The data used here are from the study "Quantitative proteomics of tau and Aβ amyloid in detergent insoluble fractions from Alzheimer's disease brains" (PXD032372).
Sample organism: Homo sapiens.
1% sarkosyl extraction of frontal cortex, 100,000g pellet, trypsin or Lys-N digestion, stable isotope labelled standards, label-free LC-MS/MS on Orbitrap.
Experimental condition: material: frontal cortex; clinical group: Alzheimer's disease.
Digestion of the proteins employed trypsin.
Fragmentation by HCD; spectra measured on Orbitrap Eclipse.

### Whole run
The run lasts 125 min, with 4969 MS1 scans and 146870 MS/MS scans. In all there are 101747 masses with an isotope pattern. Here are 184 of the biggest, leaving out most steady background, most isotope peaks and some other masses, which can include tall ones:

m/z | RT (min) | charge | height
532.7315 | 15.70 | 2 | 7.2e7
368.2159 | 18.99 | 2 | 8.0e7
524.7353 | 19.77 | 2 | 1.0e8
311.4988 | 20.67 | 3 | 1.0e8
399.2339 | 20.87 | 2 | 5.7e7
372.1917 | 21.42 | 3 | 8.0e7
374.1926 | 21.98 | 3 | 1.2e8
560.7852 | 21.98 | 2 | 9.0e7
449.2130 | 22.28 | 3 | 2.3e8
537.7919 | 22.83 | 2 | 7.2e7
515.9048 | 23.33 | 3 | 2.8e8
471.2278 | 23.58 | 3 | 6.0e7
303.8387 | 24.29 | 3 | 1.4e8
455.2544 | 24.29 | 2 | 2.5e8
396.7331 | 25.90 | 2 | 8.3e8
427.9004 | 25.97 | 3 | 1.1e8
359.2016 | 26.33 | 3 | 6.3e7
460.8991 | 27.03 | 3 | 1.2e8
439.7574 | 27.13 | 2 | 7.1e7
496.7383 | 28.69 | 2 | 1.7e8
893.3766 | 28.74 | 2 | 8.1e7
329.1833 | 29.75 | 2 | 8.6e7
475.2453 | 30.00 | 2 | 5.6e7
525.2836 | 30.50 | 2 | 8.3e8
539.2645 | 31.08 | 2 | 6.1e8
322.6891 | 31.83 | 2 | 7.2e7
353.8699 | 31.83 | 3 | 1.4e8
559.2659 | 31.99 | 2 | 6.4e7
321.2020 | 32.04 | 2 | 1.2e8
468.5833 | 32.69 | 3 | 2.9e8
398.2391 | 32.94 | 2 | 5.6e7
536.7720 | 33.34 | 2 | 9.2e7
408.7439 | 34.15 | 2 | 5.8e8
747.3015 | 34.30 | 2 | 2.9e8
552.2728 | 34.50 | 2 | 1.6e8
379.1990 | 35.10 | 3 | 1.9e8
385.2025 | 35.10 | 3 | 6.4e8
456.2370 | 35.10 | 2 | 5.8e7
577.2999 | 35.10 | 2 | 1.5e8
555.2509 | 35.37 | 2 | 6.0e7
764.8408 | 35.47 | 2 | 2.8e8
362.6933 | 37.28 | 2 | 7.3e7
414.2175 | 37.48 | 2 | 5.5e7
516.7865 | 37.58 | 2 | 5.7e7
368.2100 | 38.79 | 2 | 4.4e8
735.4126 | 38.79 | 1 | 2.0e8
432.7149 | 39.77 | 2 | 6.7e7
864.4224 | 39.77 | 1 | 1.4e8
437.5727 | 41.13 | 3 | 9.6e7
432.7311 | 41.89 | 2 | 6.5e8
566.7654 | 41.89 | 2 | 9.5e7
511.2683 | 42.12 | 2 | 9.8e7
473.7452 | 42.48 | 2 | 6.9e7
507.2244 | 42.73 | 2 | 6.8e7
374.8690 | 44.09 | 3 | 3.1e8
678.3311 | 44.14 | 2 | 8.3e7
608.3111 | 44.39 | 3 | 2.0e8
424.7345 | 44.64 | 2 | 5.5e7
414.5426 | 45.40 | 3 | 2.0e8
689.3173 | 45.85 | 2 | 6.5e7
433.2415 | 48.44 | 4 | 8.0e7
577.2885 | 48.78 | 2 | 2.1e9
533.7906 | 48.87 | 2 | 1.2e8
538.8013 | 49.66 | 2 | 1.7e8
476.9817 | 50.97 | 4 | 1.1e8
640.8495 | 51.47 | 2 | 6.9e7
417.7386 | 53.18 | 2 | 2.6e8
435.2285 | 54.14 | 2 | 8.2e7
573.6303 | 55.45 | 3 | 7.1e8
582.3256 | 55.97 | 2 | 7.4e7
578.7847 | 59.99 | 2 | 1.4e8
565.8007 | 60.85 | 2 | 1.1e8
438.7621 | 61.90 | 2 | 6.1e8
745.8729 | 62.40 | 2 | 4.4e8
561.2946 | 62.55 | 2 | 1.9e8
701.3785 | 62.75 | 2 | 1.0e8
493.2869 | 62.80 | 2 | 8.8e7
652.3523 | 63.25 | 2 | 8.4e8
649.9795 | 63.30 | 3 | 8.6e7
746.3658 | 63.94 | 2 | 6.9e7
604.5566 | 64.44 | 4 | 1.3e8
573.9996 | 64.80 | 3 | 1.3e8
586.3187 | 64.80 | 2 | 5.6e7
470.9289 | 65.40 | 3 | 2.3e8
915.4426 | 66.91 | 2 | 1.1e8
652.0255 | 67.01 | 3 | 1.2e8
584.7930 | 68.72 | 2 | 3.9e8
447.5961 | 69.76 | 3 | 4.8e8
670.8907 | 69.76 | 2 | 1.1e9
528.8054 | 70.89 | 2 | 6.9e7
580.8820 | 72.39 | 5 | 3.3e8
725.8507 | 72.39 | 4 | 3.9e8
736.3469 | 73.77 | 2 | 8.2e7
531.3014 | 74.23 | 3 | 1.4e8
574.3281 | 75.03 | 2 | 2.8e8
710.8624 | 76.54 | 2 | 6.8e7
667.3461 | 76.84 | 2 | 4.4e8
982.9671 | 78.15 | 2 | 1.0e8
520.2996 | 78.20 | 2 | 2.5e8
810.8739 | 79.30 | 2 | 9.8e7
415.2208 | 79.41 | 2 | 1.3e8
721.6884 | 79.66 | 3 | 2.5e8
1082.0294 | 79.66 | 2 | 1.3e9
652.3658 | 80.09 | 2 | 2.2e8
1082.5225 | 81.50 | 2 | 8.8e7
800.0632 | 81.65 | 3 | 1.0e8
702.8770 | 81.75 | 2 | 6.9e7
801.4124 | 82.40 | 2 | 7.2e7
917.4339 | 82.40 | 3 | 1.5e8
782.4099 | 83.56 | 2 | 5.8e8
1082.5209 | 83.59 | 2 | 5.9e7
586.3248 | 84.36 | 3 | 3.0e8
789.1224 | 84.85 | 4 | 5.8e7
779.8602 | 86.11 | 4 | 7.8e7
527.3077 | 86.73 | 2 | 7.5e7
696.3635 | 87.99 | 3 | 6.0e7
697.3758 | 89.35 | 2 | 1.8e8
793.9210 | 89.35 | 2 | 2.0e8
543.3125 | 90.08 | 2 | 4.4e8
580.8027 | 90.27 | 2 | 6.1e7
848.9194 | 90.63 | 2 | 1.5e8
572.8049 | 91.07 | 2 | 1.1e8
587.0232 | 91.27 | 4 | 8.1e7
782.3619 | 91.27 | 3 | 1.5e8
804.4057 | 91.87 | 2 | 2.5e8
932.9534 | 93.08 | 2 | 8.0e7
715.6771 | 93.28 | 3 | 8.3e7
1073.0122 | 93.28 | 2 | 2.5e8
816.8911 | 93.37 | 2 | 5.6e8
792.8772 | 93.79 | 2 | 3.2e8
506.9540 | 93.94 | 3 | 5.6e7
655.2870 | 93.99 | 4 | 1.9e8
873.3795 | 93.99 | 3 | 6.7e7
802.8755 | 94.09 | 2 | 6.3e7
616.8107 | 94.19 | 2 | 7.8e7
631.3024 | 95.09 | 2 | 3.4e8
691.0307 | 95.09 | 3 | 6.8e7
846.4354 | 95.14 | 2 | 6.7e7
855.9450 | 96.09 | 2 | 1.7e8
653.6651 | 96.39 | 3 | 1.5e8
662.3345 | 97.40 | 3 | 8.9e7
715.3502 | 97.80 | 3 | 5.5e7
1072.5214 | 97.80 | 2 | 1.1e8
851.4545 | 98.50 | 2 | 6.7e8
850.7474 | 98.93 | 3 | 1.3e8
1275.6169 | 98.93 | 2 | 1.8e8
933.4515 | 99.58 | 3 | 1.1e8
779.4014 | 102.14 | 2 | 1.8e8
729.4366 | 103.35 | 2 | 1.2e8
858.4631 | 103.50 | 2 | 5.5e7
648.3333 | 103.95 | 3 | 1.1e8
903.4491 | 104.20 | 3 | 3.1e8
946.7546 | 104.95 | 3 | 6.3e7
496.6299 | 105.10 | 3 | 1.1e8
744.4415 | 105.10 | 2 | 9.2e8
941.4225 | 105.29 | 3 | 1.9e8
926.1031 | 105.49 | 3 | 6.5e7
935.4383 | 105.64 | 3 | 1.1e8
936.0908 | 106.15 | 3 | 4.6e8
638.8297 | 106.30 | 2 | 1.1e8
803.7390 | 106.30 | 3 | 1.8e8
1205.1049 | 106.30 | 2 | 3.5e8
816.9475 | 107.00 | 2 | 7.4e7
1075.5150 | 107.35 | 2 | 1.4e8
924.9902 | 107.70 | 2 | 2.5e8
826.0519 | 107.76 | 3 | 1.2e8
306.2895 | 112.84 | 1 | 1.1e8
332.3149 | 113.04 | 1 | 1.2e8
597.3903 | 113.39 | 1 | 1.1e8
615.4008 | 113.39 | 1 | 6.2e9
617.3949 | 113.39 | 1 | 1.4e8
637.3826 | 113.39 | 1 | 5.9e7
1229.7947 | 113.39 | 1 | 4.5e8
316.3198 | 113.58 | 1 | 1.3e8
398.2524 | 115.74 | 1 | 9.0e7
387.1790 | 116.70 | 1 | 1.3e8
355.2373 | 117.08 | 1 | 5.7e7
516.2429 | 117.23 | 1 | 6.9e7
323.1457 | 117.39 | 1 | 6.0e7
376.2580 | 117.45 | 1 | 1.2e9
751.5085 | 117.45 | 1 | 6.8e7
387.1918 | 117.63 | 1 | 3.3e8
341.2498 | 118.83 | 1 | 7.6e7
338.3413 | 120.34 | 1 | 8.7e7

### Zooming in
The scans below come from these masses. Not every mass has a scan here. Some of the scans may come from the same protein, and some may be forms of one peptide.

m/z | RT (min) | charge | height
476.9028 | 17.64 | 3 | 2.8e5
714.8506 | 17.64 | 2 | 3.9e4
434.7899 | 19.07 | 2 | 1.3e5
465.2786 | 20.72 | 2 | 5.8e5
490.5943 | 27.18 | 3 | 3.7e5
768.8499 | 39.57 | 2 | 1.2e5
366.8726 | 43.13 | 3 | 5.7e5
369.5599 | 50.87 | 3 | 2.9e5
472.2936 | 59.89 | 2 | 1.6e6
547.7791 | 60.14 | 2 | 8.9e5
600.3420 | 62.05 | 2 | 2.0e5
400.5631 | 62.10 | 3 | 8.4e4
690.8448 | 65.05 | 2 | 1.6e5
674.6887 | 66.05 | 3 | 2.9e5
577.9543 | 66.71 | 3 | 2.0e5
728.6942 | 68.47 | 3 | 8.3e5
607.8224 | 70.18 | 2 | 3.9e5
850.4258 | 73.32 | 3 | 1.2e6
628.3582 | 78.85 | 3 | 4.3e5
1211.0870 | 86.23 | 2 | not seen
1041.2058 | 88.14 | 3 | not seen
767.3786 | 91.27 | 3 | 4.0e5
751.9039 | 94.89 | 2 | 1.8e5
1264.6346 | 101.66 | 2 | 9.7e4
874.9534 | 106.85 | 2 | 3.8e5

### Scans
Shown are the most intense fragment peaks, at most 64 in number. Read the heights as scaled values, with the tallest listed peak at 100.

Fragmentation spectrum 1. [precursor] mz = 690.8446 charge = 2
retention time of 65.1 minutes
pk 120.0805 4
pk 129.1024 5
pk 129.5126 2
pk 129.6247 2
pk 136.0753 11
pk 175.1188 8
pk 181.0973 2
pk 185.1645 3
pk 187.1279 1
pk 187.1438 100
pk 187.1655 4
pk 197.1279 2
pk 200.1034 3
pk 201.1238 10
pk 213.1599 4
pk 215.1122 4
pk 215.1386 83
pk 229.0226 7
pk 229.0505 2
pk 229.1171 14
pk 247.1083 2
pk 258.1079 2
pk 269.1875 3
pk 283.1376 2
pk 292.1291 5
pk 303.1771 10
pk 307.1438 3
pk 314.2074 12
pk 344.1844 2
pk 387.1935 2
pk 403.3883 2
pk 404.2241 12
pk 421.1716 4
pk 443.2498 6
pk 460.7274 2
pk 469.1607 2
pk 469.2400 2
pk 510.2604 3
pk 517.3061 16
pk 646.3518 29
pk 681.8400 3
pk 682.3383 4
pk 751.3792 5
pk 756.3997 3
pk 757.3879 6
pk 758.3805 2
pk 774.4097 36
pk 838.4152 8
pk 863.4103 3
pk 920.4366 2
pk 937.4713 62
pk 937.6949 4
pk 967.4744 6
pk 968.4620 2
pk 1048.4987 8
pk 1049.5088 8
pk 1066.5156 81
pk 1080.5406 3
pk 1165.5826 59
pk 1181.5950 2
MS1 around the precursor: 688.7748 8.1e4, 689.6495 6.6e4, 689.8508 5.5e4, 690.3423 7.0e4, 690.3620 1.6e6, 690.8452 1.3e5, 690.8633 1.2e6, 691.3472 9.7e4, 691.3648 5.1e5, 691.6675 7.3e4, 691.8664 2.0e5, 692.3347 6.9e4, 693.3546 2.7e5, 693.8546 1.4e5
Peak annotations: 307.1438 y_2 +C[Carbamidomethyl]K, 751.3792 y_6, 838.4152 y_7 +S, 1080.5406 y_9 +LE, 1181.5950 y_10 +T, 200.1034 b_2 +QA, 129.1024 y_1-H2O, 283.1376 b_3-H2O, 681.8400 prec-H2O^2, 682.3383 prec-NH3^2, 120.0805 imm F
Peptide call: QATLESPSFLC[Carbamidomethyl]K (0.90)
From: Guanylate cyclase soluble subunit alpha-2 (GUCY1A2, P33402)
Apparently also in the isolation window: TLVEYQELTGAR (2+, m/z 690.36): 175.1188 y_1, 215.1386 b_2, 303.1771 y_3, 314.2074 b_3, 404.2241 y_4, 443.2498 b_4, 646.3518 y_6, 774.4097 y_7, 937.4713 y_8, 1066.5156 y_9, 1165.5826 y_10

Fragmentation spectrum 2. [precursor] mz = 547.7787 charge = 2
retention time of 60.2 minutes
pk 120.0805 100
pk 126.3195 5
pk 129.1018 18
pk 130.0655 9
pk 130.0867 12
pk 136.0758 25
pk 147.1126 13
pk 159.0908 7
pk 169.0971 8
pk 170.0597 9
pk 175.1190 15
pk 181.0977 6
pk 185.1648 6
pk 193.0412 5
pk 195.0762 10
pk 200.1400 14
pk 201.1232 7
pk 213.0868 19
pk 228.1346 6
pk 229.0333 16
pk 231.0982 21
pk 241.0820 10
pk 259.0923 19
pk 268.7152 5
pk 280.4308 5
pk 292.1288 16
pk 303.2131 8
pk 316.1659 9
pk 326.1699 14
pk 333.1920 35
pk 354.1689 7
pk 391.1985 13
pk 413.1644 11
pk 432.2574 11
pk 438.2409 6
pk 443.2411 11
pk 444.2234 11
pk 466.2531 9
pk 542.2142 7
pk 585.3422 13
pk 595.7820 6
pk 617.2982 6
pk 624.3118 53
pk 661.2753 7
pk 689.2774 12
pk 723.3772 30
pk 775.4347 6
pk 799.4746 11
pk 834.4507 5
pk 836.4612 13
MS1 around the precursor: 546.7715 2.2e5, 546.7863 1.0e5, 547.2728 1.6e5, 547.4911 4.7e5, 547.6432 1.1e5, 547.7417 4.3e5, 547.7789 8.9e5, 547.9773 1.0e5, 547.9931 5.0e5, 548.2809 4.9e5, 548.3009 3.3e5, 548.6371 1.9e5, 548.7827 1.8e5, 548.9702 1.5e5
Peak annotations: 147.1126 y_1 +K, 333.1920 y_2 +W, 624.3118 y_4 +YQ, 723.3772 y_5 +V, 836.4612 y_6 +I, 259.0923 b_2 +EE, 129.1018 y_1-H2O, 130.0867 y_1-NH3, 316.1659 y_2-NH3, 443.2411 y_3-H2O, 444.2234 y_3-NH3, 241.0820 b_2-H2O, 354.1689 b_3-H2O, 231.0982 a_2, 391.1985 int. VYQ, 136.0758 imm Y, 159.0908 imm W
Peptide call: EEIVYQWK (0.99)
From: Gamma-aminobutyric acid receptor subunit gamma-2 (GABRG2, P18507)

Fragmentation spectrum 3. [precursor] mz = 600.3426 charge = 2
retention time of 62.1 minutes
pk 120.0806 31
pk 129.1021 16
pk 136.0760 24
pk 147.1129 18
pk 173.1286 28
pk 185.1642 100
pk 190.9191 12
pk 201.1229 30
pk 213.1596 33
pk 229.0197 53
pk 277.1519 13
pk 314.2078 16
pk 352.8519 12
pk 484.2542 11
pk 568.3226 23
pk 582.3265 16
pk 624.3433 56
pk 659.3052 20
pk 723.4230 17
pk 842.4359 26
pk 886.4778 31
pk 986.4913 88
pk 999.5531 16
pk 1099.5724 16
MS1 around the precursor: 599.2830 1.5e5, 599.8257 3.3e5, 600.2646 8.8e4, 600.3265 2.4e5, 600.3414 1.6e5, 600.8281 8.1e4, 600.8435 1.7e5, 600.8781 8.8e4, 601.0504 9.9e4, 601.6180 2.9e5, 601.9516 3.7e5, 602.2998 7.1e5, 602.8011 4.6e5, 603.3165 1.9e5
Peak annotations: 624.3433 y_6, 723.4230 y_7 +V, 886.4778 y_8 +Y, 999.5531 y_9 +I, 201.1229 b_2 +TV, 314.2078 b_3 +I, 173.1286 a_2, 136.0760 imm Y
Peptide call: TVIYVPSPAPR (0.90)
From: Adenomatous polyposis coli protein 2 (APC2, O95996)

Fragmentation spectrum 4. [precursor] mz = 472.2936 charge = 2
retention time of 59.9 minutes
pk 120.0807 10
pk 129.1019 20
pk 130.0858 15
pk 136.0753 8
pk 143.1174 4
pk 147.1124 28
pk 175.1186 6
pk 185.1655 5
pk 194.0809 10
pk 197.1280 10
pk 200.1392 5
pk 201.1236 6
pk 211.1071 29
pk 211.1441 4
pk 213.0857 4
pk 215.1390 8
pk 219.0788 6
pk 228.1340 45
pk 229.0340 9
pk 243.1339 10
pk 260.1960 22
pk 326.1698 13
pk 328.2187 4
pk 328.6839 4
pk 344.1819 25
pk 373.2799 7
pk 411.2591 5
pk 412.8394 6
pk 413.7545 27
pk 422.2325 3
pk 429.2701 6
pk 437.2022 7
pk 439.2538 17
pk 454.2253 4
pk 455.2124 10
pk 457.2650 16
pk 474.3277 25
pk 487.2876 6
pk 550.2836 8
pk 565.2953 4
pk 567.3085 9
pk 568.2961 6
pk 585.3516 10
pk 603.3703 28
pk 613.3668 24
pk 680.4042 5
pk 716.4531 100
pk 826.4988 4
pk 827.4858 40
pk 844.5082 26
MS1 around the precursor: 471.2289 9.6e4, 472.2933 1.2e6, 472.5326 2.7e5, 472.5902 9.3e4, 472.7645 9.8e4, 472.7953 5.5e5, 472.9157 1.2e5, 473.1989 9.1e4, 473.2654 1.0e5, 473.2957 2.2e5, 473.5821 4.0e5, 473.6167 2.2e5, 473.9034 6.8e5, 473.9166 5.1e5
Peak annotations: 147.1124 y_1 +K, 260.1960 y_2 +I, 373.2799 y_3 +I, 474.3277 y_4 +T, 603.3703 y_5 +E, 716.4531 y_6 +L, 844.5082 y_7 +Q, 228.1340 b_2 +VQ, 129.1019 y_1-H2O, 130.0858 y_1-NH3, 826.4988 y_7-H2O, 827.4858 y_7-NH3, 413.7545 y_7-H2O^2, 211.1071 b_2-NH3, 200.1392 a_2, 197.1280 int. TI-H2O, 215.1390 int. TI, 243.1339 int. LE, 326.1698 int. LET-H2O, 344.1819 int. LET, 457.2650 int. LETI
Peptide call: VQLETIIK (0.99)
From: Epidermal growth factor receptor substrate 15-like 1 (EPS15L1, Q9UBC2)

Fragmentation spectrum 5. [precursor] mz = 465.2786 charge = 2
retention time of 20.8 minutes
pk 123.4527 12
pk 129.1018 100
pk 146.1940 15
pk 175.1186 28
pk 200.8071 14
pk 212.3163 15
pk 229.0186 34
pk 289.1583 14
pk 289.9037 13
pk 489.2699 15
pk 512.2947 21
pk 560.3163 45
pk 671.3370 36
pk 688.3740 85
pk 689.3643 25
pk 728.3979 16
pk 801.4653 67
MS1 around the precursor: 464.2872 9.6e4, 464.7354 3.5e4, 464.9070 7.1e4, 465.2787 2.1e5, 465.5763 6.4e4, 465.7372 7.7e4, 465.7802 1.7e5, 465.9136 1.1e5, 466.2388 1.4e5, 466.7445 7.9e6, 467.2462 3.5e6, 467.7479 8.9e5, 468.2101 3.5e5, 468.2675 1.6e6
Peak annotations: 175.1186 y_1 +R, 289.1583 y_2 +N, 489.2699 y_4 +LS, 560.3163 y_5 +A, 688.3740 y_6 +Q, 801.4653 y_7 +L, 671.3370 y_6-NH3
Peptide call: KLQALSNR (0.95)
From: ARF GTPase-activating protein GIT1 (GIT1, Q9Y2X7)

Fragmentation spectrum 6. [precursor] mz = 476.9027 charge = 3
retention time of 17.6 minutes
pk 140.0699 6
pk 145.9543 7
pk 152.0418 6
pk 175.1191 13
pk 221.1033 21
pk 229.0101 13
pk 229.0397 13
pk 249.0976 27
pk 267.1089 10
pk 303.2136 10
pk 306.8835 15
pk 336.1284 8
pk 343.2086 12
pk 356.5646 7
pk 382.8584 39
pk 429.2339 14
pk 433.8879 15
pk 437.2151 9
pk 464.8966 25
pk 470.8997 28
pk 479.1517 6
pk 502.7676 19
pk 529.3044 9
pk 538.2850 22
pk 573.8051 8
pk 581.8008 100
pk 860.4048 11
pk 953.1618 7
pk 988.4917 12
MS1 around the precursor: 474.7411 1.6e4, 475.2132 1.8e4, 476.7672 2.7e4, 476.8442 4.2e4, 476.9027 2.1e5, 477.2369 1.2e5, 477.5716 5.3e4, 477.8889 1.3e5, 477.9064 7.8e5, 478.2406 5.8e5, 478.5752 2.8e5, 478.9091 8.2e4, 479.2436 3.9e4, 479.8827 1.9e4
Peak annotations: 175.1191 y_1 +R, 303.2136 y_2 +K, 529.3044 y_4 +PE, 343.2086 y_5^2 +R, 429.2339 y_7^2 +GD, 502.7676 y_8^2 +F, 538.2850 y_9^2 +A, 581.8008 y_10^2 +S, 433.8879 y_11^3 +H, 267.1089 b_2 +EH, 249.0976 b_2-H2O, 336.1284 b_3-H2O, 470.8997 prec-H2O^3
Peptide call: EHSAFGDRPEKR (0.99)
From: Protein transport protein Sec16A (SEC16A, O15027)

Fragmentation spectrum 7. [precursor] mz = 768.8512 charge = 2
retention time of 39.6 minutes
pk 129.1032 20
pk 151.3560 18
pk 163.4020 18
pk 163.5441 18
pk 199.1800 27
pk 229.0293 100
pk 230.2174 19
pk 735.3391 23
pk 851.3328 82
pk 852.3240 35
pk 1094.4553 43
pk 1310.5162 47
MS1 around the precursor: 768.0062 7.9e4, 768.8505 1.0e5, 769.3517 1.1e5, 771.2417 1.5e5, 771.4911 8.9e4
Peak annotations: 851.3328 y_8, 1094.4553 y_11 +GSV, 1310.5162 y_13 +SE, 199.1800 a_2
Peptide call: LLSEGSVGGESEGC[Carbamidomethyl]R (0.60)
From: Rho family-interacting cell polarization regulator 2 (RIPOR2, Q9Y4F9), if the peptide is right

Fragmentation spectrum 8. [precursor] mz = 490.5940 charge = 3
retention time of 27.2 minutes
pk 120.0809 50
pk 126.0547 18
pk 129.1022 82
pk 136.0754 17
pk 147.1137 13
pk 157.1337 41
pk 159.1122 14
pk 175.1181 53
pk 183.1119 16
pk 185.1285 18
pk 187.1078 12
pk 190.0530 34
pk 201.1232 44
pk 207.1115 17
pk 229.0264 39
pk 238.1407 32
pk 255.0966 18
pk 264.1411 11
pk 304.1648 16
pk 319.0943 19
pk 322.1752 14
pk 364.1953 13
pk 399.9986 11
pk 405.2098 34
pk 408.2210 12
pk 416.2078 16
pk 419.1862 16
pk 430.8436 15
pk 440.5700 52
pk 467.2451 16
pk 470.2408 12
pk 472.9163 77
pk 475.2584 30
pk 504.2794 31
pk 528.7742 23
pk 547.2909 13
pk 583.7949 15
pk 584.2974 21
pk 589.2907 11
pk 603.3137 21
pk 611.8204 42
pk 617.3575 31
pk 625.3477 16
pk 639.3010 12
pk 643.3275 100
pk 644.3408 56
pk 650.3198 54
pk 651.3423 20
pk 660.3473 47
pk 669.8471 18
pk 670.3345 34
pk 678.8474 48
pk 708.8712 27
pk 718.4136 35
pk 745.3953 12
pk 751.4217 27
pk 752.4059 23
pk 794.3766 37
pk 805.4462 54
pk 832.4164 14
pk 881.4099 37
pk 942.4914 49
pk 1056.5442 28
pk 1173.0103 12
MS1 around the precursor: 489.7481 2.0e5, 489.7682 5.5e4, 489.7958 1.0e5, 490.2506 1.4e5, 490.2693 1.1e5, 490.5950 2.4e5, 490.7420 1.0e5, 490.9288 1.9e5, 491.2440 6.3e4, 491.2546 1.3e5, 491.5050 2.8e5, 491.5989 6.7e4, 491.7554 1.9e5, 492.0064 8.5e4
Peak annotations: 175.1181 y_1 +R, 304.1648 y_2 +E, 405.2098 y_3 +T, 504.2794 y_4 +V, 617.3575 y_5 +L, 718.4136 y_6 +T, 805.4462 y_7 +S, 942.4914 y_8 +H, 1056.5442 y_9 +N, 528.7742 y_9^2, 643.3275 y_11^2 +TQ, 678.8474 y_12^2 +A, 185.1285 b_2 +LA, 583.7949 y_10-H2O^2, 584.2974 y_10-NH3^2, 669.8471 y_12-H2O^2, 670.3345 y_12-NH3^2, 157.1337 a_2
Peptide call: LATQNHSTLVTER (0.99)
From: ARF GTPase-activating protein GIT1 (GIT1, Q9Y2X7)

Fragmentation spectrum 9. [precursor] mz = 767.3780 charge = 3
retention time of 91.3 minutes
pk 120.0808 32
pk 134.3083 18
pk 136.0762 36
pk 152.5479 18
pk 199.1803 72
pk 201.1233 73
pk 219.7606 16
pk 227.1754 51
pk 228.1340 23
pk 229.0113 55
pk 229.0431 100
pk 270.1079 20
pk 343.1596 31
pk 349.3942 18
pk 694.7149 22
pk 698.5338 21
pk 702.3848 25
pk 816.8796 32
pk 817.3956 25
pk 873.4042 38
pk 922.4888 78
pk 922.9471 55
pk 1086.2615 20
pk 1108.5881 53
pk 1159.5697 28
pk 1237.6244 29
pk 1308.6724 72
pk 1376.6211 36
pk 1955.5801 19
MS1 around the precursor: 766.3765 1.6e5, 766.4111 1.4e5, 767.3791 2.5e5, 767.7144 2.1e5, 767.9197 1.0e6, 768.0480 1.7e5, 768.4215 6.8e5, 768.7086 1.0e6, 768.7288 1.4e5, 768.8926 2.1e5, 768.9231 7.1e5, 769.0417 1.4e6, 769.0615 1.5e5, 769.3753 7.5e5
Peak annotations: 1159.5697 y_9, 1376.6211 y_11 +C[Carbamidomethyl]G, 816.8796 y_14^2 +ANA, 873.4042 y_15^2 +L, 922.9471 y_16^2 +V, 343.1596 b_4, 201.1233 a_2, 228.1340 int. LGG
Peptide call: DLGGIVLANAC[Carbamidomethyl]GPC[Carbamidomethyl]IGQWDRK (0.90)
From: Aconitate hydratase, mitochondrial (ACO2, Q99798)
Apparently also in the isolation window: LLAESVTEVEIFGK (2+, m/z 767.92): 227.1754 b_2, 922.4888 y_8, 1108.5881 y_10, 1237.6244 y_11, 1308.6724 y_12

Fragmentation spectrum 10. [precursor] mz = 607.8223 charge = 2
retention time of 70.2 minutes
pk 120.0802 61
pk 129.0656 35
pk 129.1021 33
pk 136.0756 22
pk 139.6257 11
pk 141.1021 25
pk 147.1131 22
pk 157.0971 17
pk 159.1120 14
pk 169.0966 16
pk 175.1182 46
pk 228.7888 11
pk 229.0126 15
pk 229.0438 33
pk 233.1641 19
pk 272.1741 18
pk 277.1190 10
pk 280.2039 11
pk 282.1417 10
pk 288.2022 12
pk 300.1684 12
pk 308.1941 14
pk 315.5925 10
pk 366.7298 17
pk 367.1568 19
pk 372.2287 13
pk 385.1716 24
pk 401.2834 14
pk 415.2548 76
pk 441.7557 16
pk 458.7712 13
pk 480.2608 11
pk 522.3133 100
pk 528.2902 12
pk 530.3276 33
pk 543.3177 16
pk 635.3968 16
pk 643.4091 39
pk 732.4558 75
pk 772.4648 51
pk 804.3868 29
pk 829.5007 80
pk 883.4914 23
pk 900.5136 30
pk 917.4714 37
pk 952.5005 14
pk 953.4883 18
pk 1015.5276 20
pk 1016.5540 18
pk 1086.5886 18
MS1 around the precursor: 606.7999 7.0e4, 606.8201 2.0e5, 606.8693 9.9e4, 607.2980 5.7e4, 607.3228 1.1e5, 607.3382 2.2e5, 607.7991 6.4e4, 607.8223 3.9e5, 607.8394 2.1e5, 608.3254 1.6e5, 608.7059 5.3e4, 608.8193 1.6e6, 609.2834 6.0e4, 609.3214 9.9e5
Peak annotations: 175.1182 y_1 +R, 288.2022 y_2 +L, 401.2834 y_3 +L, 530.3276 y_4 +E, 643.4091 y_5 +L, 772.4648 y_6 +E, 900.5136 y_7 +Q, 1015.5276 y_8 +D, 1086.5886 y_9 +A, 129.0656 b_2 +GA, 883.4914 y_7-NH3, 441.7557 y_7-H2O^2
Peptide call: GAADQELELLR (0.99)
From: Adenomatous polyposis coli protein 2 (APC2, O95996)

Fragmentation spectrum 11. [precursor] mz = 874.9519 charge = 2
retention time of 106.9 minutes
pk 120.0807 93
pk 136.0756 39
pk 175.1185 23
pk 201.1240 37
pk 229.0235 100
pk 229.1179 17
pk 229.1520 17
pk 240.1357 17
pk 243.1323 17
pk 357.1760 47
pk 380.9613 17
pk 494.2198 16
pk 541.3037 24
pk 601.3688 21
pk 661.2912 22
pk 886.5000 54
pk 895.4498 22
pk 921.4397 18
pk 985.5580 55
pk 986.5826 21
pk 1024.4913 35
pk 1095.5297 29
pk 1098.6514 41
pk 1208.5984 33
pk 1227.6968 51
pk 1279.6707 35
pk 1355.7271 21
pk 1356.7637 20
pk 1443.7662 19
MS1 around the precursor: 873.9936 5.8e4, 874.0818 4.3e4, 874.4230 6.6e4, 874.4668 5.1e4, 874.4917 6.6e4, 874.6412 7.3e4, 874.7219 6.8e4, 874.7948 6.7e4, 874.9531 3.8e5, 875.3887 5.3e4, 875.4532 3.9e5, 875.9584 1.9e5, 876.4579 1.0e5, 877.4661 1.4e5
Peak annotations: 895.4498 y_7, 1024.4913 y_8 +E, 1095.5297 y_9 +A, 1208.5984 y_10 +L, 1279.6707 y_11 +A, 229.1179 b_2 +DL, 357.1760 b_3 +Q, 541.3037 b_5 +LA, 229.1520 y_2-NH3, 201.1240 a_2, 136.0756 imm Y
Peptide call: DLQLALAELYEDEVK (0.90)
From: UBX domain-containing protein 2B (UBXN2B, Q14CS0)

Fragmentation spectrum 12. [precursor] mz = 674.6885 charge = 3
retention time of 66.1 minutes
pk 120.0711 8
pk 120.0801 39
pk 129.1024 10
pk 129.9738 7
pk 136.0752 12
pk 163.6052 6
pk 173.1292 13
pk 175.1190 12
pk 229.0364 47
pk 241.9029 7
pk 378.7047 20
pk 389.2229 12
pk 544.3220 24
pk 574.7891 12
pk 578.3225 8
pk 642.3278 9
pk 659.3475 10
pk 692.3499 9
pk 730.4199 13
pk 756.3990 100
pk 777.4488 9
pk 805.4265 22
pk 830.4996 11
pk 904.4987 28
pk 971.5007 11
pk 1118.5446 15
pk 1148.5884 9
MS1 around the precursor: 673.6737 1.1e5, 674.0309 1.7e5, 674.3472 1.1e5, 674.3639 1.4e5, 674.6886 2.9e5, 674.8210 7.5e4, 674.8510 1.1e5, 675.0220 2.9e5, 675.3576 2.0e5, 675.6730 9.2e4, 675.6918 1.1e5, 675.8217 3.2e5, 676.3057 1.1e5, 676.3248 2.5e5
Peak annotations: 175.1190 y_1 +R, 544.3220 y_5, 659.3475 y_6 +D, 756.3990 y_7 +P, 378.7047 y_7^2, 971.5007 y_9 +SQ, 1118.5446 y_10 +F, 692.3499 b_7, 805.4265 b_8 +I, 904.4987 b_9 +V, 642.3278 y_6-NH3, 120.0801 imm F
Peptide call: ANAALHNIVFSQPDQGLAR (0.90)
From: Adenomatous polyposis coli protein 2 (APC2, O95996)

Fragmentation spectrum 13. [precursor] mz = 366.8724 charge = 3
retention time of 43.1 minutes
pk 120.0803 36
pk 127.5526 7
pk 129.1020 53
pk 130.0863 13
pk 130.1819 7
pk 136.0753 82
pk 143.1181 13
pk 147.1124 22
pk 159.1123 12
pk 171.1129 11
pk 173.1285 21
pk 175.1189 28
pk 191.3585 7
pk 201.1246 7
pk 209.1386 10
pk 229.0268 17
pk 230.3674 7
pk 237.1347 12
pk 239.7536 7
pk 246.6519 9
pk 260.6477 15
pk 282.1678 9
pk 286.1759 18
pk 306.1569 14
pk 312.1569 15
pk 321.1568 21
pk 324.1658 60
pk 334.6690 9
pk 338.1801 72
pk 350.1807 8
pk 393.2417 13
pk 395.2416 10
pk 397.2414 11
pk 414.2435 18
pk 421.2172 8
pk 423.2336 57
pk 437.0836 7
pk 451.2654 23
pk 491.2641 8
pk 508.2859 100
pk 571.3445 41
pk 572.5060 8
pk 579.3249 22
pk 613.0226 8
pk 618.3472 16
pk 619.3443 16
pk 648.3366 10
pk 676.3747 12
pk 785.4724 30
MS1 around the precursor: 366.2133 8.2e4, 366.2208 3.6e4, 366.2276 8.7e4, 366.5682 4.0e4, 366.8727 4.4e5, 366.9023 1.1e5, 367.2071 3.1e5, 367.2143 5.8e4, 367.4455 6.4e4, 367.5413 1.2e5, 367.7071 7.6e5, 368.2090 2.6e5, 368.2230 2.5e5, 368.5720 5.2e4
Peak annotations: 175.1189 y_1 +R, 338.1801 y_2 +Y, 451.2654 y_3 +L, 508.2859 y_4 +G, 579.3249 y_5 +A, 676.3747 y_6 +P, 324.1658 b_3 +SVH, 423.2336 b_4 +V, 260.6477 b_5^2 +P, 648.3366 b_7 +AG, 321.1568 y_2-NH3, 491.2641 y_4-NH3, 306.1569 b_3-H2O, 159.1123 a_2, 395.2416 a_4, 143.1181 int. GL-CO, 171.1129 int. GL, 209.1386 int. VH-CO, 237.1347 int. VH, 136.0753 imm Y
Peptide call: SVHVPAGLYR (0.99)
From: ARF GTPase-activating protein GIT1 (GIT1, Q9Y2X7)

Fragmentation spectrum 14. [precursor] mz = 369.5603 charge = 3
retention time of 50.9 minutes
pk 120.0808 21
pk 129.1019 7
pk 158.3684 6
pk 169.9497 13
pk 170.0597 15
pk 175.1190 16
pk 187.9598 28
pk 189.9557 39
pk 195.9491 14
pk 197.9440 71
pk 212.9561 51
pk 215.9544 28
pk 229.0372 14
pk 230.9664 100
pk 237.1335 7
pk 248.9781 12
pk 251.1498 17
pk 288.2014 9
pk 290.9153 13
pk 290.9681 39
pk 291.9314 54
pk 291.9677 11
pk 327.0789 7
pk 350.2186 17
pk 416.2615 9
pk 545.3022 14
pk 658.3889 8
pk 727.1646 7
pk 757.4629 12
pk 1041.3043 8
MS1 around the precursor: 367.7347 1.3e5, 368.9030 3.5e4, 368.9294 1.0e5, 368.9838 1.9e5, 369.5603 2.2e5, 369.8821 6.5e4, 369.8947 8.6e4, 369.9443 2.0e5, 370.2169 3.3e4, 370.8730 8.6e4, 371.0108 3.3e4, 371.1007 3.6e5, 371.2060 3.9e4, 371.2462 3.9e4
Peak annotations: 175.1190 y_1 +R, 288.2014 y_2 +I, 416.2615 y_3 +Q, 545.3022 y_4 +E, 658.3889 y_5 +L, 757.4629 y_6 +V, 350.2186 b_3 +VLH
Peptide call: VLHVLEQIR (0.90)
From: Adenomatous polyposis coli protein 2 (APC2, O95996)

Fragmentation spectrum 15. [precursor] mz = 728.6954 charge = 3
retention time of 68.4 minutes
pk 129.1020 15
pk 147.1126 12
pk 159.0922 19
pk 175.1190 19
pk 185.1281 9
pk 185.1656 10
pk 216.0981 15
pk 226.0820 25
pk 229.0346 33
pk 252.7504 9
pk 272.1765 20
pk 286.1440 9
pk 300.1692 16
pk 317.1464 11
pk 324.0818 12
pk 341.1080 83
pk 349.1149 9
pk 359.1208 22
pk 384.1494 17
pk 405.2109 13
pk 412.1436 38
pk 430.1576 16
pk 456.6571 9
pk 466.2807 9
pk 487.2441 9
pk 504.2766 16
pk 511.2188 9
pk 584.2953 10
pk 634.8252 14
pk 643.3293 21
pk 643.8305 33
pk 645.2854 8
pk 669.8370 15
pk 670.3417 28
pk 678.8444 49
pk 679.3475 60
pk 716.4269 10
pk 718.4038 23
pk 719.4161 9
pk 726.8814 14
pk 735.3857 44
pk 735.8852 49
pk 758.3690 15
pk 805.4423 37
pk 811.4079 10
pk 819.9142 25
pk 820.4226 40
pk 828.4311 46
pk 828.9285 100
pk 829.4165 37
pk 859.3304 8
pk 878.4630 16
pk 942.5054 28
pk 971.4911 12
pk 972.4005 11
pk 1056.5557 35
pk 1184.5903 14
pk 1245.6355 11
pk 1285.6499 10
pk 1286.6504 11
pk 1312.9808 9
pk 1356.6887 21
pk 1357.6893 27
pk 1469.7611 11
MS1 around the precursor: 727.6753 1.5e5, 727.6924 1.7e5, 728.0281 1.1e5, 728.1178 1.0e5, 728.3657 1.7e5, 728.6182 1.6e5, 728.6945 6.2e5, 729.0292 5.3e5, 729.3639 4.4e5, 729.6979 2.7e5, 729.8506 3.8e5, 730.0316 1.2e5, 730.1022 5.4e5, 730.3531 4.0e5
Relative to scan 8, this peptide measures about 714.30 Da heavier. Recurring here: that scan's y_3, y_4, y_6, y_7, y_8, y_9, y_11^2 and y_12^2.
Peak annotations: 175.1190 y_1 +R, 405.2109 y_3 +TE, 504.2766 y_4 +V, 718.4038 y_6 +TL, 805.4423 y_7 +S, 942.5054 y_8 +H, 1056.5557 y_9 +N, 1184.5903 y_10 +Q, 1285.6499 y_11 +T, 643.3293 y_11^2, 1356.6887 y_12 +A, 678.8444 y_12^2, 1469.7611 y_13 +L, 735.3857 y_13^2, 828.4311 y_14^2 +W, 359.1208 b_3 +END, 430.1576 b_4 +A, 487.2441 y_4-NH3, 584.2953 y_10-NH3^2, 634.8252 y_11-NH3^2, 669.8370 y_12-H2O^2, 670.3417 y_12-NH3^2, 726.8814 y_13-NH3^2, 819.9142 y_14-NH3^2, 226.0820 b_2-H2O, 341.1080 b_3-H2O, 412.1436 b_4-H2O, 511.2188 b_5-H2O, 216.0981 a_2, 185.1281 int. LA, 272.1765 int. WL-CO, 300.1692 int. WL, 159.0922 imm W, 643.8305 y_11^2 13C, 679.3475 y_12^2 13C, 735.8852 y_13^2 13C, 820.4226 y_14-NH3^2 13C, 1286.6504 y_11 13C, 1357.6893 y_12 13C
Peptide call: ENDAVWLATQNHSTLVTER (0.99)
From: ARF GTPase-activating protein GIT1 (GIT1, Q9Y2X7)

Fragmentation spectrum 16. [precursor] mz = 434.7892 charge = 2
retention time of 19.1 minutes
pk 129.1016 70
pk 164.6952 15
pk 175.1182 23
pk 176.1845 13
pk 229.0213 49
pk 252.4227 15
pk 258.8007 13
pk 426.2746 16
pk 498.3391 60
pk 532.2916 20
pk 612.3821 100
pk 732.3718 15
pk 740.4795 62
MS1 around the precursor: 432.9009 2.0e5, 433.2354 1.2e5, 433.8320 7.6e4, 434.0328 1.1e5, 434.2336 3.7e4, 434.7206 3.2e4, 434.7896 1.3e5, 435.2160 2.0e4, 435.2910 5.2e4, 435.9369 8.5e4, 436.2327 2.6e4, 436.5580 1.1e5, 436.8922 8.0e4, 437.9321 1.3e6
Peak annotations: 175.1182 y_1 +R, 498.3391 y_4 +PLL, 612.3821 y_5 +N, 740.4795 y_6 +K, 426.2746 prec-NH3^2
Peptide call: KKNPLLR (0.98)
From: Gamma-aminobutyric acid receptor subunit gamma-2 (GABRG2, P18507)

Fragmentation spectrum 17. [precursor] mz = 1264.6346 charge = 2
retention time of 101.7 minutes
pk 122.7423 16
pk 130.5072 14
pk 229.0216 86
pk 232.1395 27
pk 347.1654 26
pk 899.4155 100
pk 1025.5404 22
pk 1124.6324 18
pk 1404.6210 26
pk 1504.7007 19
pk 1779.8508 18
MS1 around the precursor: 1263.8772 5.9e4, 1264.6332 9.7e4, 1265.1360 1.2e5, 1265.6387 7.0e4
Peak annotations: 232.1395 y_2 +GR, 347.1654 y_3 +N[Deamidated], 899.4155 y_9, 1404.6210 y_14, 1124.6324 b_11
Peptide call: AGQTLQAELLVVYGADPGSPDVN[Deamidated]GR (0.60)
From: ARF GTPase-activating protein GIT1 (GIT1, Q9Y2X7), if the peptide is right

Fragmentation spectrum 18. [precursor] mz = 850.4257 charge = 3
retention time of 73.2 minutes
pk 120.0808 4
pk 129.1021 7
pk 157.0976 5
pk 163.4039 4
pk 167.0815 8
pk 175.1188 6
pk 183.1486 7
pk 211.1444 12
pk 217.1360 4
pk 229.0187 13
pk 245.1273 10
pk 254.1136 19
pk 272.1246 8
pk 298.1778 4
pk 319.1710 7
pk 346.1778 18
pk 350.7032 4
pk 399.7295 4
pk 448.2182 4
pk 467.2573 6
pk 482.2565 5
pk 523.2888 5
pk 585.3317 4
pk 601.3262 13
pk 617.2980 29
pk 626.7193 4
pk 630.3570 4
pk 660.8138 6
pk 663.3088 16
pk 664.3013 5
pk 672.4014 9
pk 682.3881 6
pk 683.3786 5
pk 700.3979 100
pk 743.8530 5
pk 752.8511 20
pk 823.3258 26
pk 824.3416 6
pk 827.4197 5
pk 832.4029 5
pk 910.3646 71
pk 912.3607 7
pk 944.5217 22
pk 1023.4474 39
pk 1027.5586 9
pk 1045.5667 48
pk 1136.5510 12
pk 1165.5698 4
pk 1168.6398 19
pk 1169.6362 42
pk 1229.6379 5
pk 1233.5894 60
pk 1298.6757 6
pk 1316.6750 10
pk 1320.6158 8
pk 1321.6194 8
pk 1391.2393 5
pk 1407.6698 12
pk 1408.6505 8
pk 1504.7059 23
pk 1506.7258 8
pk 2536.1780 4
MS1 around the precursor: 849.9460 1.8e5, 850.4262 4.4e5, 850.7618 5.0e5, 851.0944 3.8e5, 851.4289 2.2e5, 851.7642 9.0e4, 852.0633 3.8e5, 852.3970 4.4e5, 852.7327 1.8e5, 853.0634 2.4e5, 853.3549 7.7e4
Peak annotations: 175.1188 y_1 +R, 319.1710 y_3 +GS, 448.2182 y_4 +E, 663.3088 y_6 +SQ, 823.3258 y_7 +C[Carbamidomethyl], 910.3646 y_8 +S, 1023.4474 y_9 +L, 1136.5510 y_10 +L, 1233.5894 y_11 +P, 617.2980 y_11^2, 1320.6158 y_12 +S, 660.8138 y_12^2, 1407.6698 y_13 +S, 1504.7059 y_14 +P, 752.8511 y_14^2, 601.3262 b_7, 700.3979 b_8 +V, 350.7032 b_8^2, 944.5217 b_10 +PF, 1045.5667 b_11 +T, 523.2888 b_11^2, 1229.6379 b_13 +PS, 1316.6750 b_14 +S, 245.1273 y_2-NH3, 743.8530 y_14-H2O^2, 682.3881 b_8-H2O, 683.3786 b_8-NH3, 1027.5586 b_11-H2O, 1298.6757 b_14-H2O, 672.4014 a_8, 129.1021 int. GV-CO, 157.0976 int. GV, 183.1486 int. PL-CO, 211.1444 int. PL, 254.1136 int. PSS-H2O, 272.1246 int. PSS, 298.1778 int. SPL, 346.1778 int. PFT, 120.0808 imm F, 1321.6194 y_12 13C
Peptide call: KGVSASAVPFTPSSPLLSC[Carbamidomethyl]SQEGSR (0.99)
From: ARF GTPase-activating protein GIT1 (GIT1, Q9Y2X7)

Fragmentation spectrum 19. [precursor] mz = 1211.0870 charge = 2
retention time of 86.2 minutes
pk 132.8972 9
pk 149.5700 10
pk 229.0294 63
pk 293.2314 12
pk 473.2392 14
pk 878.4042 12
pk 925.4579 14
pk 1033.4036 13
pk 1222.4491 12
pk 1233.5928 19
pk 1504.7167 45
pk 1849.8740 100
Against scan 18, this peptide measures about 128.10 Da lighter. The peaks in common include scan 18's y_11 and y_14. Moved by the same mass: that scan's b_7 to 473.2392 (b_6 here).
Peak annotations: 1233.5928 y_11, 1504.7167 y_14 +PSS, 1849.8740 y_17 +PFT, 925.4579 y_17^2, 473.2392 b_6
Peptide call: GVSASAVPFTPSSPLLSC[Carbamidomethyl]SQEGSR (0.60)
From: ARF GTPase-activating protein GIT1 (GIT1, Q9Y2X7), if the peptide is right

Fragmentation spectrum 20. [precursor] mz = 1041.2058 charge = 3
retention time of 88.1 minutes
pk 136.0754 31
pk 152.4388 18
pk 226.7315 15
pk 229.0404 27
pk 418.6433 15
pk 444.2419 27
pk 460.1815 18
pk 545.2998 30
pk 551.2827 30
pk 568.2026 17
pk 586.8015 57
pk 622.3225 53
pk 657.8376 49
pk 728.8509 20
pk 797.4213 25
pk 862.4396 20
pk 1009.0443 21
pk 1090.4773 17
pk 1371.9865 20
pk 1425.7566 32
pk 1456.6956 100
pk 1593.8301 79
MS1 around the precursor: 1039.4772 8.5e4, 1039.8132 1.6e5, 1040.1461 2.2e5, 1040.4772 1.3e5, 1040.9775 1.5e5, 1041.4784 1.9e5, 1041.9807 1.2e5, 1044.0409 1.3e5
Peak annotations: 1425.7566 y_17, 1593.8301 y_19 +PA, 797.4213 y_19^2, 862.4396 b_9
Peptide call: SPPGPLEPSPAAAAAAAAPAPTPAASAAAAAATAGAR picked at isotope +1 (0.55)
From: Guanylate cyclase soluble subunit alpha-2 (GUCY1A2, P33402), if the peptide is right

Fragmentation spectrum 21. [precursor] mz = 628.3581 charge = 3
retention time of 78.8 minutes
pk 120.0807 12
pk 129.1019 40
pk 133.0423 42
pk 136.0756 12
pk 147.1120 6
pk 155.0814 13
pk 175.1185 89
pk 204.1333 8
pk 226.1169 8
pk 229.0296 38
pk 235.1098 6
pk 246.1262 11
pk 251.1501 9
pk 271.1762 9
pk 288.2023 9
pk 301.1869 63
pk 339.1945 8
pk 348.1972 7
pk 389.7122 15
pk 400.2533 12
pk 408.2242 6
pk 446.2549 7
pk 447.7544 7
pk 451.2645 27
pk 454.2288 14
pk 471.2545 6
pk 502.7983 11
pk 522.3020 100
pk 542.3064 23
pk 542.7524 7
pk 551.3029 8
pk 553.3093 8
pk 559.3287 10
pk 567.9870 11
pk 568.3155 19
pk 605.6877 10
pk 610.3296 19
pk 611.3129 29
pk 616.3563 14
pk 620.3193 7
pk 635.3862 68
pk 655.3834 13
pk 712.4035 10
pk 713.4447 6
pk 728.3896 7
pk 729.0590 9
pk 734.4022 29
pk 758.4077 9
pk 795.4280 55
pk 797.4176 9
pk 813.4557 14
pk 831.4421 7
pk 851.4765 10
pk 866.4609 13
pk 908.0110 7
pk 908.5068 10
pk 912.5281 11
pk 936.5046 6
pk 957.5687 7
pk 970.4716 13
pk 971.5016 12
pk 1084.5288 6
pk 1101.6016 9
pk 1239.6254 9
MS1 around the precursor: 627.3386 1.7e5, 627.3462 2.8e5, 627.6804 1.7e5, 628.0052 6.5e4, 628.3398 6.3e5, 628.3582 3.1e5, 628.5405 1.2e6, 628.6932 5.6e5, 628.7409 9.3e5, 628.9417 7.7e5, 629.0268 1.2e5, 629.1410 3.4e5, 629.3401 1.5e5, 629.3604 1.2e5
Peak annotations: 147.1120 y_1 +K, 204.1333 y_2 +G, 301.1869 y_3 +P, 400.2533 y_4 +V, 713.4447 y_7 +SLI, 542.3064 b_6, 655.3834 b_7 +I, 712.4035 b_8 +G, 813.4557 b_9 +T, 912.5281 b_10 +V, 129.1019 y_1-H2O, 348.1972 b_8-NH3^2, 447.7544 b_10-H2O^2, 1239.6254 b_13-H2O, 620.3193 b_13-H2O^2
Peptide call: RGSAIGIGTVEESLIVPGK (0.99)
From: Isoform 2 of Rap1 GTPase-activating protein 1 (RAP1GAP, P47736-2)

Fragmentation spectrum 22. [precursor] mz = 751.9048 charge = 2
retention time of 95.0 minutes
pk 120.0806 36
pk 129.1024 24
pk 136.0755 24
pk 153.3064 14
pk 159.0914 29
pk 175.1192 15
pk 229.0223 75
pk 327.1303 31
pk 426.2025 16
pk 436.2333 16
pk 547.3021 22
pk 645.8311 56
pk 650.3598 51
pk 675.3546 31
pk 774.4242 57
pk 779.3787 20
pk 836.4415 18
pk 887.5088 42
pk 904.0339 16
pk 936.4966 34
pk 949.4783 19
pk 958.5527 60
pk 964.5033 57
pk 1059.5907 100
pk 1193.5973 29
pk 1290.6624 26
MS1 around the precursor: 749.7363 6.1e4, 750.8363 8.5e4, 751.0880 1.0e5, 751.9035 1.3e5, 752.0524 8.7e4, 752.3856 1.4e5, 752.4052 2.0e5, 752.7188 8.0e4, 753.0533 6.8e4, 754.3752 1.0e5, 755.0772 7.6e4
Peak annotations: 175.1192 y_1 +R, 547.3021 y_4 +C[Carbamidomethyl]VL, 675.3546 y_5 +Q, 774.4242 y_6 +V, 887.5088 y_7 +L, 958.5527 y_8 +A, 1059.5907 y_9 +T, 327.1303 b_4-H2O, 426.2025 b_5-H2O
Peptide call: EAGSVTALVQC[Carbamidomethyl]VLR (0.99)
From: Adenomatous polyposis coli protein 2 (APC2, O95996)

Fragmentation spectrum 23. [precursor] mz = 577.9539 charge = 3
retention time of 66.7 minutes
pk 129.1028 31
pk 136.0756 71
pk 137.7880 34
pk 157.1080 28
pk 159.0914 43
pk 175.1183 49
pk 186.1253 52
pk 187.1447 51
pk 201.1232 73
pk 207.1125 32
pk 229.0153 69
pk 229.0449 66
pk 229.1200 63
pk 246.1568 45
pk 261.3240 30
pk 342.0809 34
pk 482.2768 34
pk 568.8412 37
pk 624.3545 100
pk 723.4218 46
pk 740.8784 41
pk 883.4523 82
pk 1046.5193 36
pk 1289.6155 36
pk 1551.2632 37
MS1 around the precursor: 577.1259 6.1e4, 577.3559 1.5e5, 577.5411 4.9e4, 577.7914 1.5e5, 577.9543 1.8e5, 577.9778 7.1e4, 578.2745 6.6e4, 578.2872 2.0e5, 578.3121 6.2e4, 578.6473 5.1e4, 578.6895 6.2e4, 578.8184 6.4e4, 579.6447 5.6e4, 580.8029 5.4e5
Peak annotations: 175.1183 y_1 +R, 482.2768 y_4 +GLH, 624.3545 y_6 +AA, 723.4218 y_7 +V, 883.4523 y_8 +C[Carbamidomethyl], 1046.5193 y_9 +Y, 1289.6155 y_12 +GDA, 229.1200 b_2 +VE, 157.1080 y_1-H2O, 201.1232 a_2, 136.0756 imm Y
Peptide call: VETIGDAYC[Carbamidomethyl]VAAGLHR (0.99)
From: Guanylate cyclase soluble subunit alpha-2 (GUCY1A2, P33402)

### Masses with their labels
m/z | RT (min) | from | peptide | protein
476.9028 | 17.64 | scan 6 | EHSAFGDRPEKR | SEC16A
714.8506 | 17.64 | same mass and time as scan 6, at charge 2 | EHSAFGDRPEKR | SEC16A
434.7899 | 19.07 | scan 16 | KKNPLLR | GABRG2
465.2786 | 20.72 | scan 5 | KLQALSNR | GIT1
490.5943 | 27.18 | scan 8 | LATQNHSTLVTER | GIT1
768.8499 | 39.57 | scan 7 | LLSEGSVGGESEGC[Carbamidomethyl]R (uncertain) | RIPOR2, if the peptide is right
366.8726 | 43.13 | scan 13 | SVHVPAGLYR | GIT1
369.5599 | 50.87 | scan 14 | VLHVLEQIR | APC2
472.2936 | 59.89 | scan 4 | VQLETIIK | EPS15L1
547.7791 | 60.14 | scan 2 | EEIVYQWK | GABRG2
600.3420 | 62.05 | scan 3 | TVIYVPSPAPR | APC2
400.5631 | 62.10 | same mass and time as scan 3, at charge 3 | TVIYVPSPAPR | APC2
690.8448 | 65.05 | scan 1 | QATLESPSFLC[Carbamidomethyl]K | GUCY1A2
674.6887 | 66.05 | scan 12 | ANAALHNIVFSQPDQGLAR | APC2
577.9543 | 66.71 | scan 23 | VETIGDAYC[Carbamidomethyl]VAAGLHR | GUCY1A2
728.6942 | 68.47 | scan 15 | ENDAVWLATQNHSTLVTER | GIT1
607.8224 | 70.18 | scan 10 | GAADQELELLR | APC2
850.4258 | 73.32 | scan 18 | KGVSASAVPFTPSSPLLSC[Carbamidomethyl]SQEGSR | GIT1
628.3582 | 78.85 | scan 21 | RGSAIGIGTVEESLIVPGK | RAP1GAP
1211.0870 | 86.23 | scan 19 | GVSASAVPFTPSSPLLSC[Carbamidomethyl]SQEGSR (uncertain) | GIT1, if the peptide is right
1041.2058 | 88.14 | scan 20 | SPPGPLEPSPAAAAAAAAPAPTPAASAAAAAATAGAR picked at isotope +1 (uncertain) | GUCY1A2, if the peptide is right
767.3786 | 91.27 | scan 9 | DLGGIVLANAC[Carbamidomethyl]GPC[Carbamidomethyl]IGQWDRK | ACO2
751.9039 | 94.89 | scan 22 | EAGSVTALVQC[Carbamidomethyl]VLR | APC2
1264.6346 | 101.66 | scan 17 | AGQTLQAELLVVYGADPGSPDVN[Deamidated]GR (uncertain) | GIT1, if the peptide is right
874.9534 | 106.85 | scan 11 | DLQLALAELYEDEVK | UBXN2B

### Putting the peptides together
- Scans 1 and 23: 2 peptides of Guanylate cyclase soluble subunit alpha-2 (GUCY1A2, P33402). These scans cover residues 217-228 and 565-580 of its 732 residues. Scan 20 may belong here too.
- Scans 2 and 16: 2 peptides of Gamma-aminobutyric acid receptor subunit gamma-2 (GABRG2, P18507). These scans cover residues 216-223 and 373-379 of its 475 residues.
- Scans 3, 10, 12, 14 and 22: 5 peptides of Adenomatous polyposis coli protein 2 (APC2, O95996). These scans cover residues 347-365, 370-378, 530-543, 1334-1344 and 1792-1802 of its 2303 residues.
- Scans 5, 8, 13, 15 and 18: 5 peptides of ARF GTPase-activating protein GIT1 (GIT1, Q9Y2X7). These scans cover residues 267-274, 291-309, 546-555 and 558-582 of its 761 residues. Scans 17 and 19 may belong here too.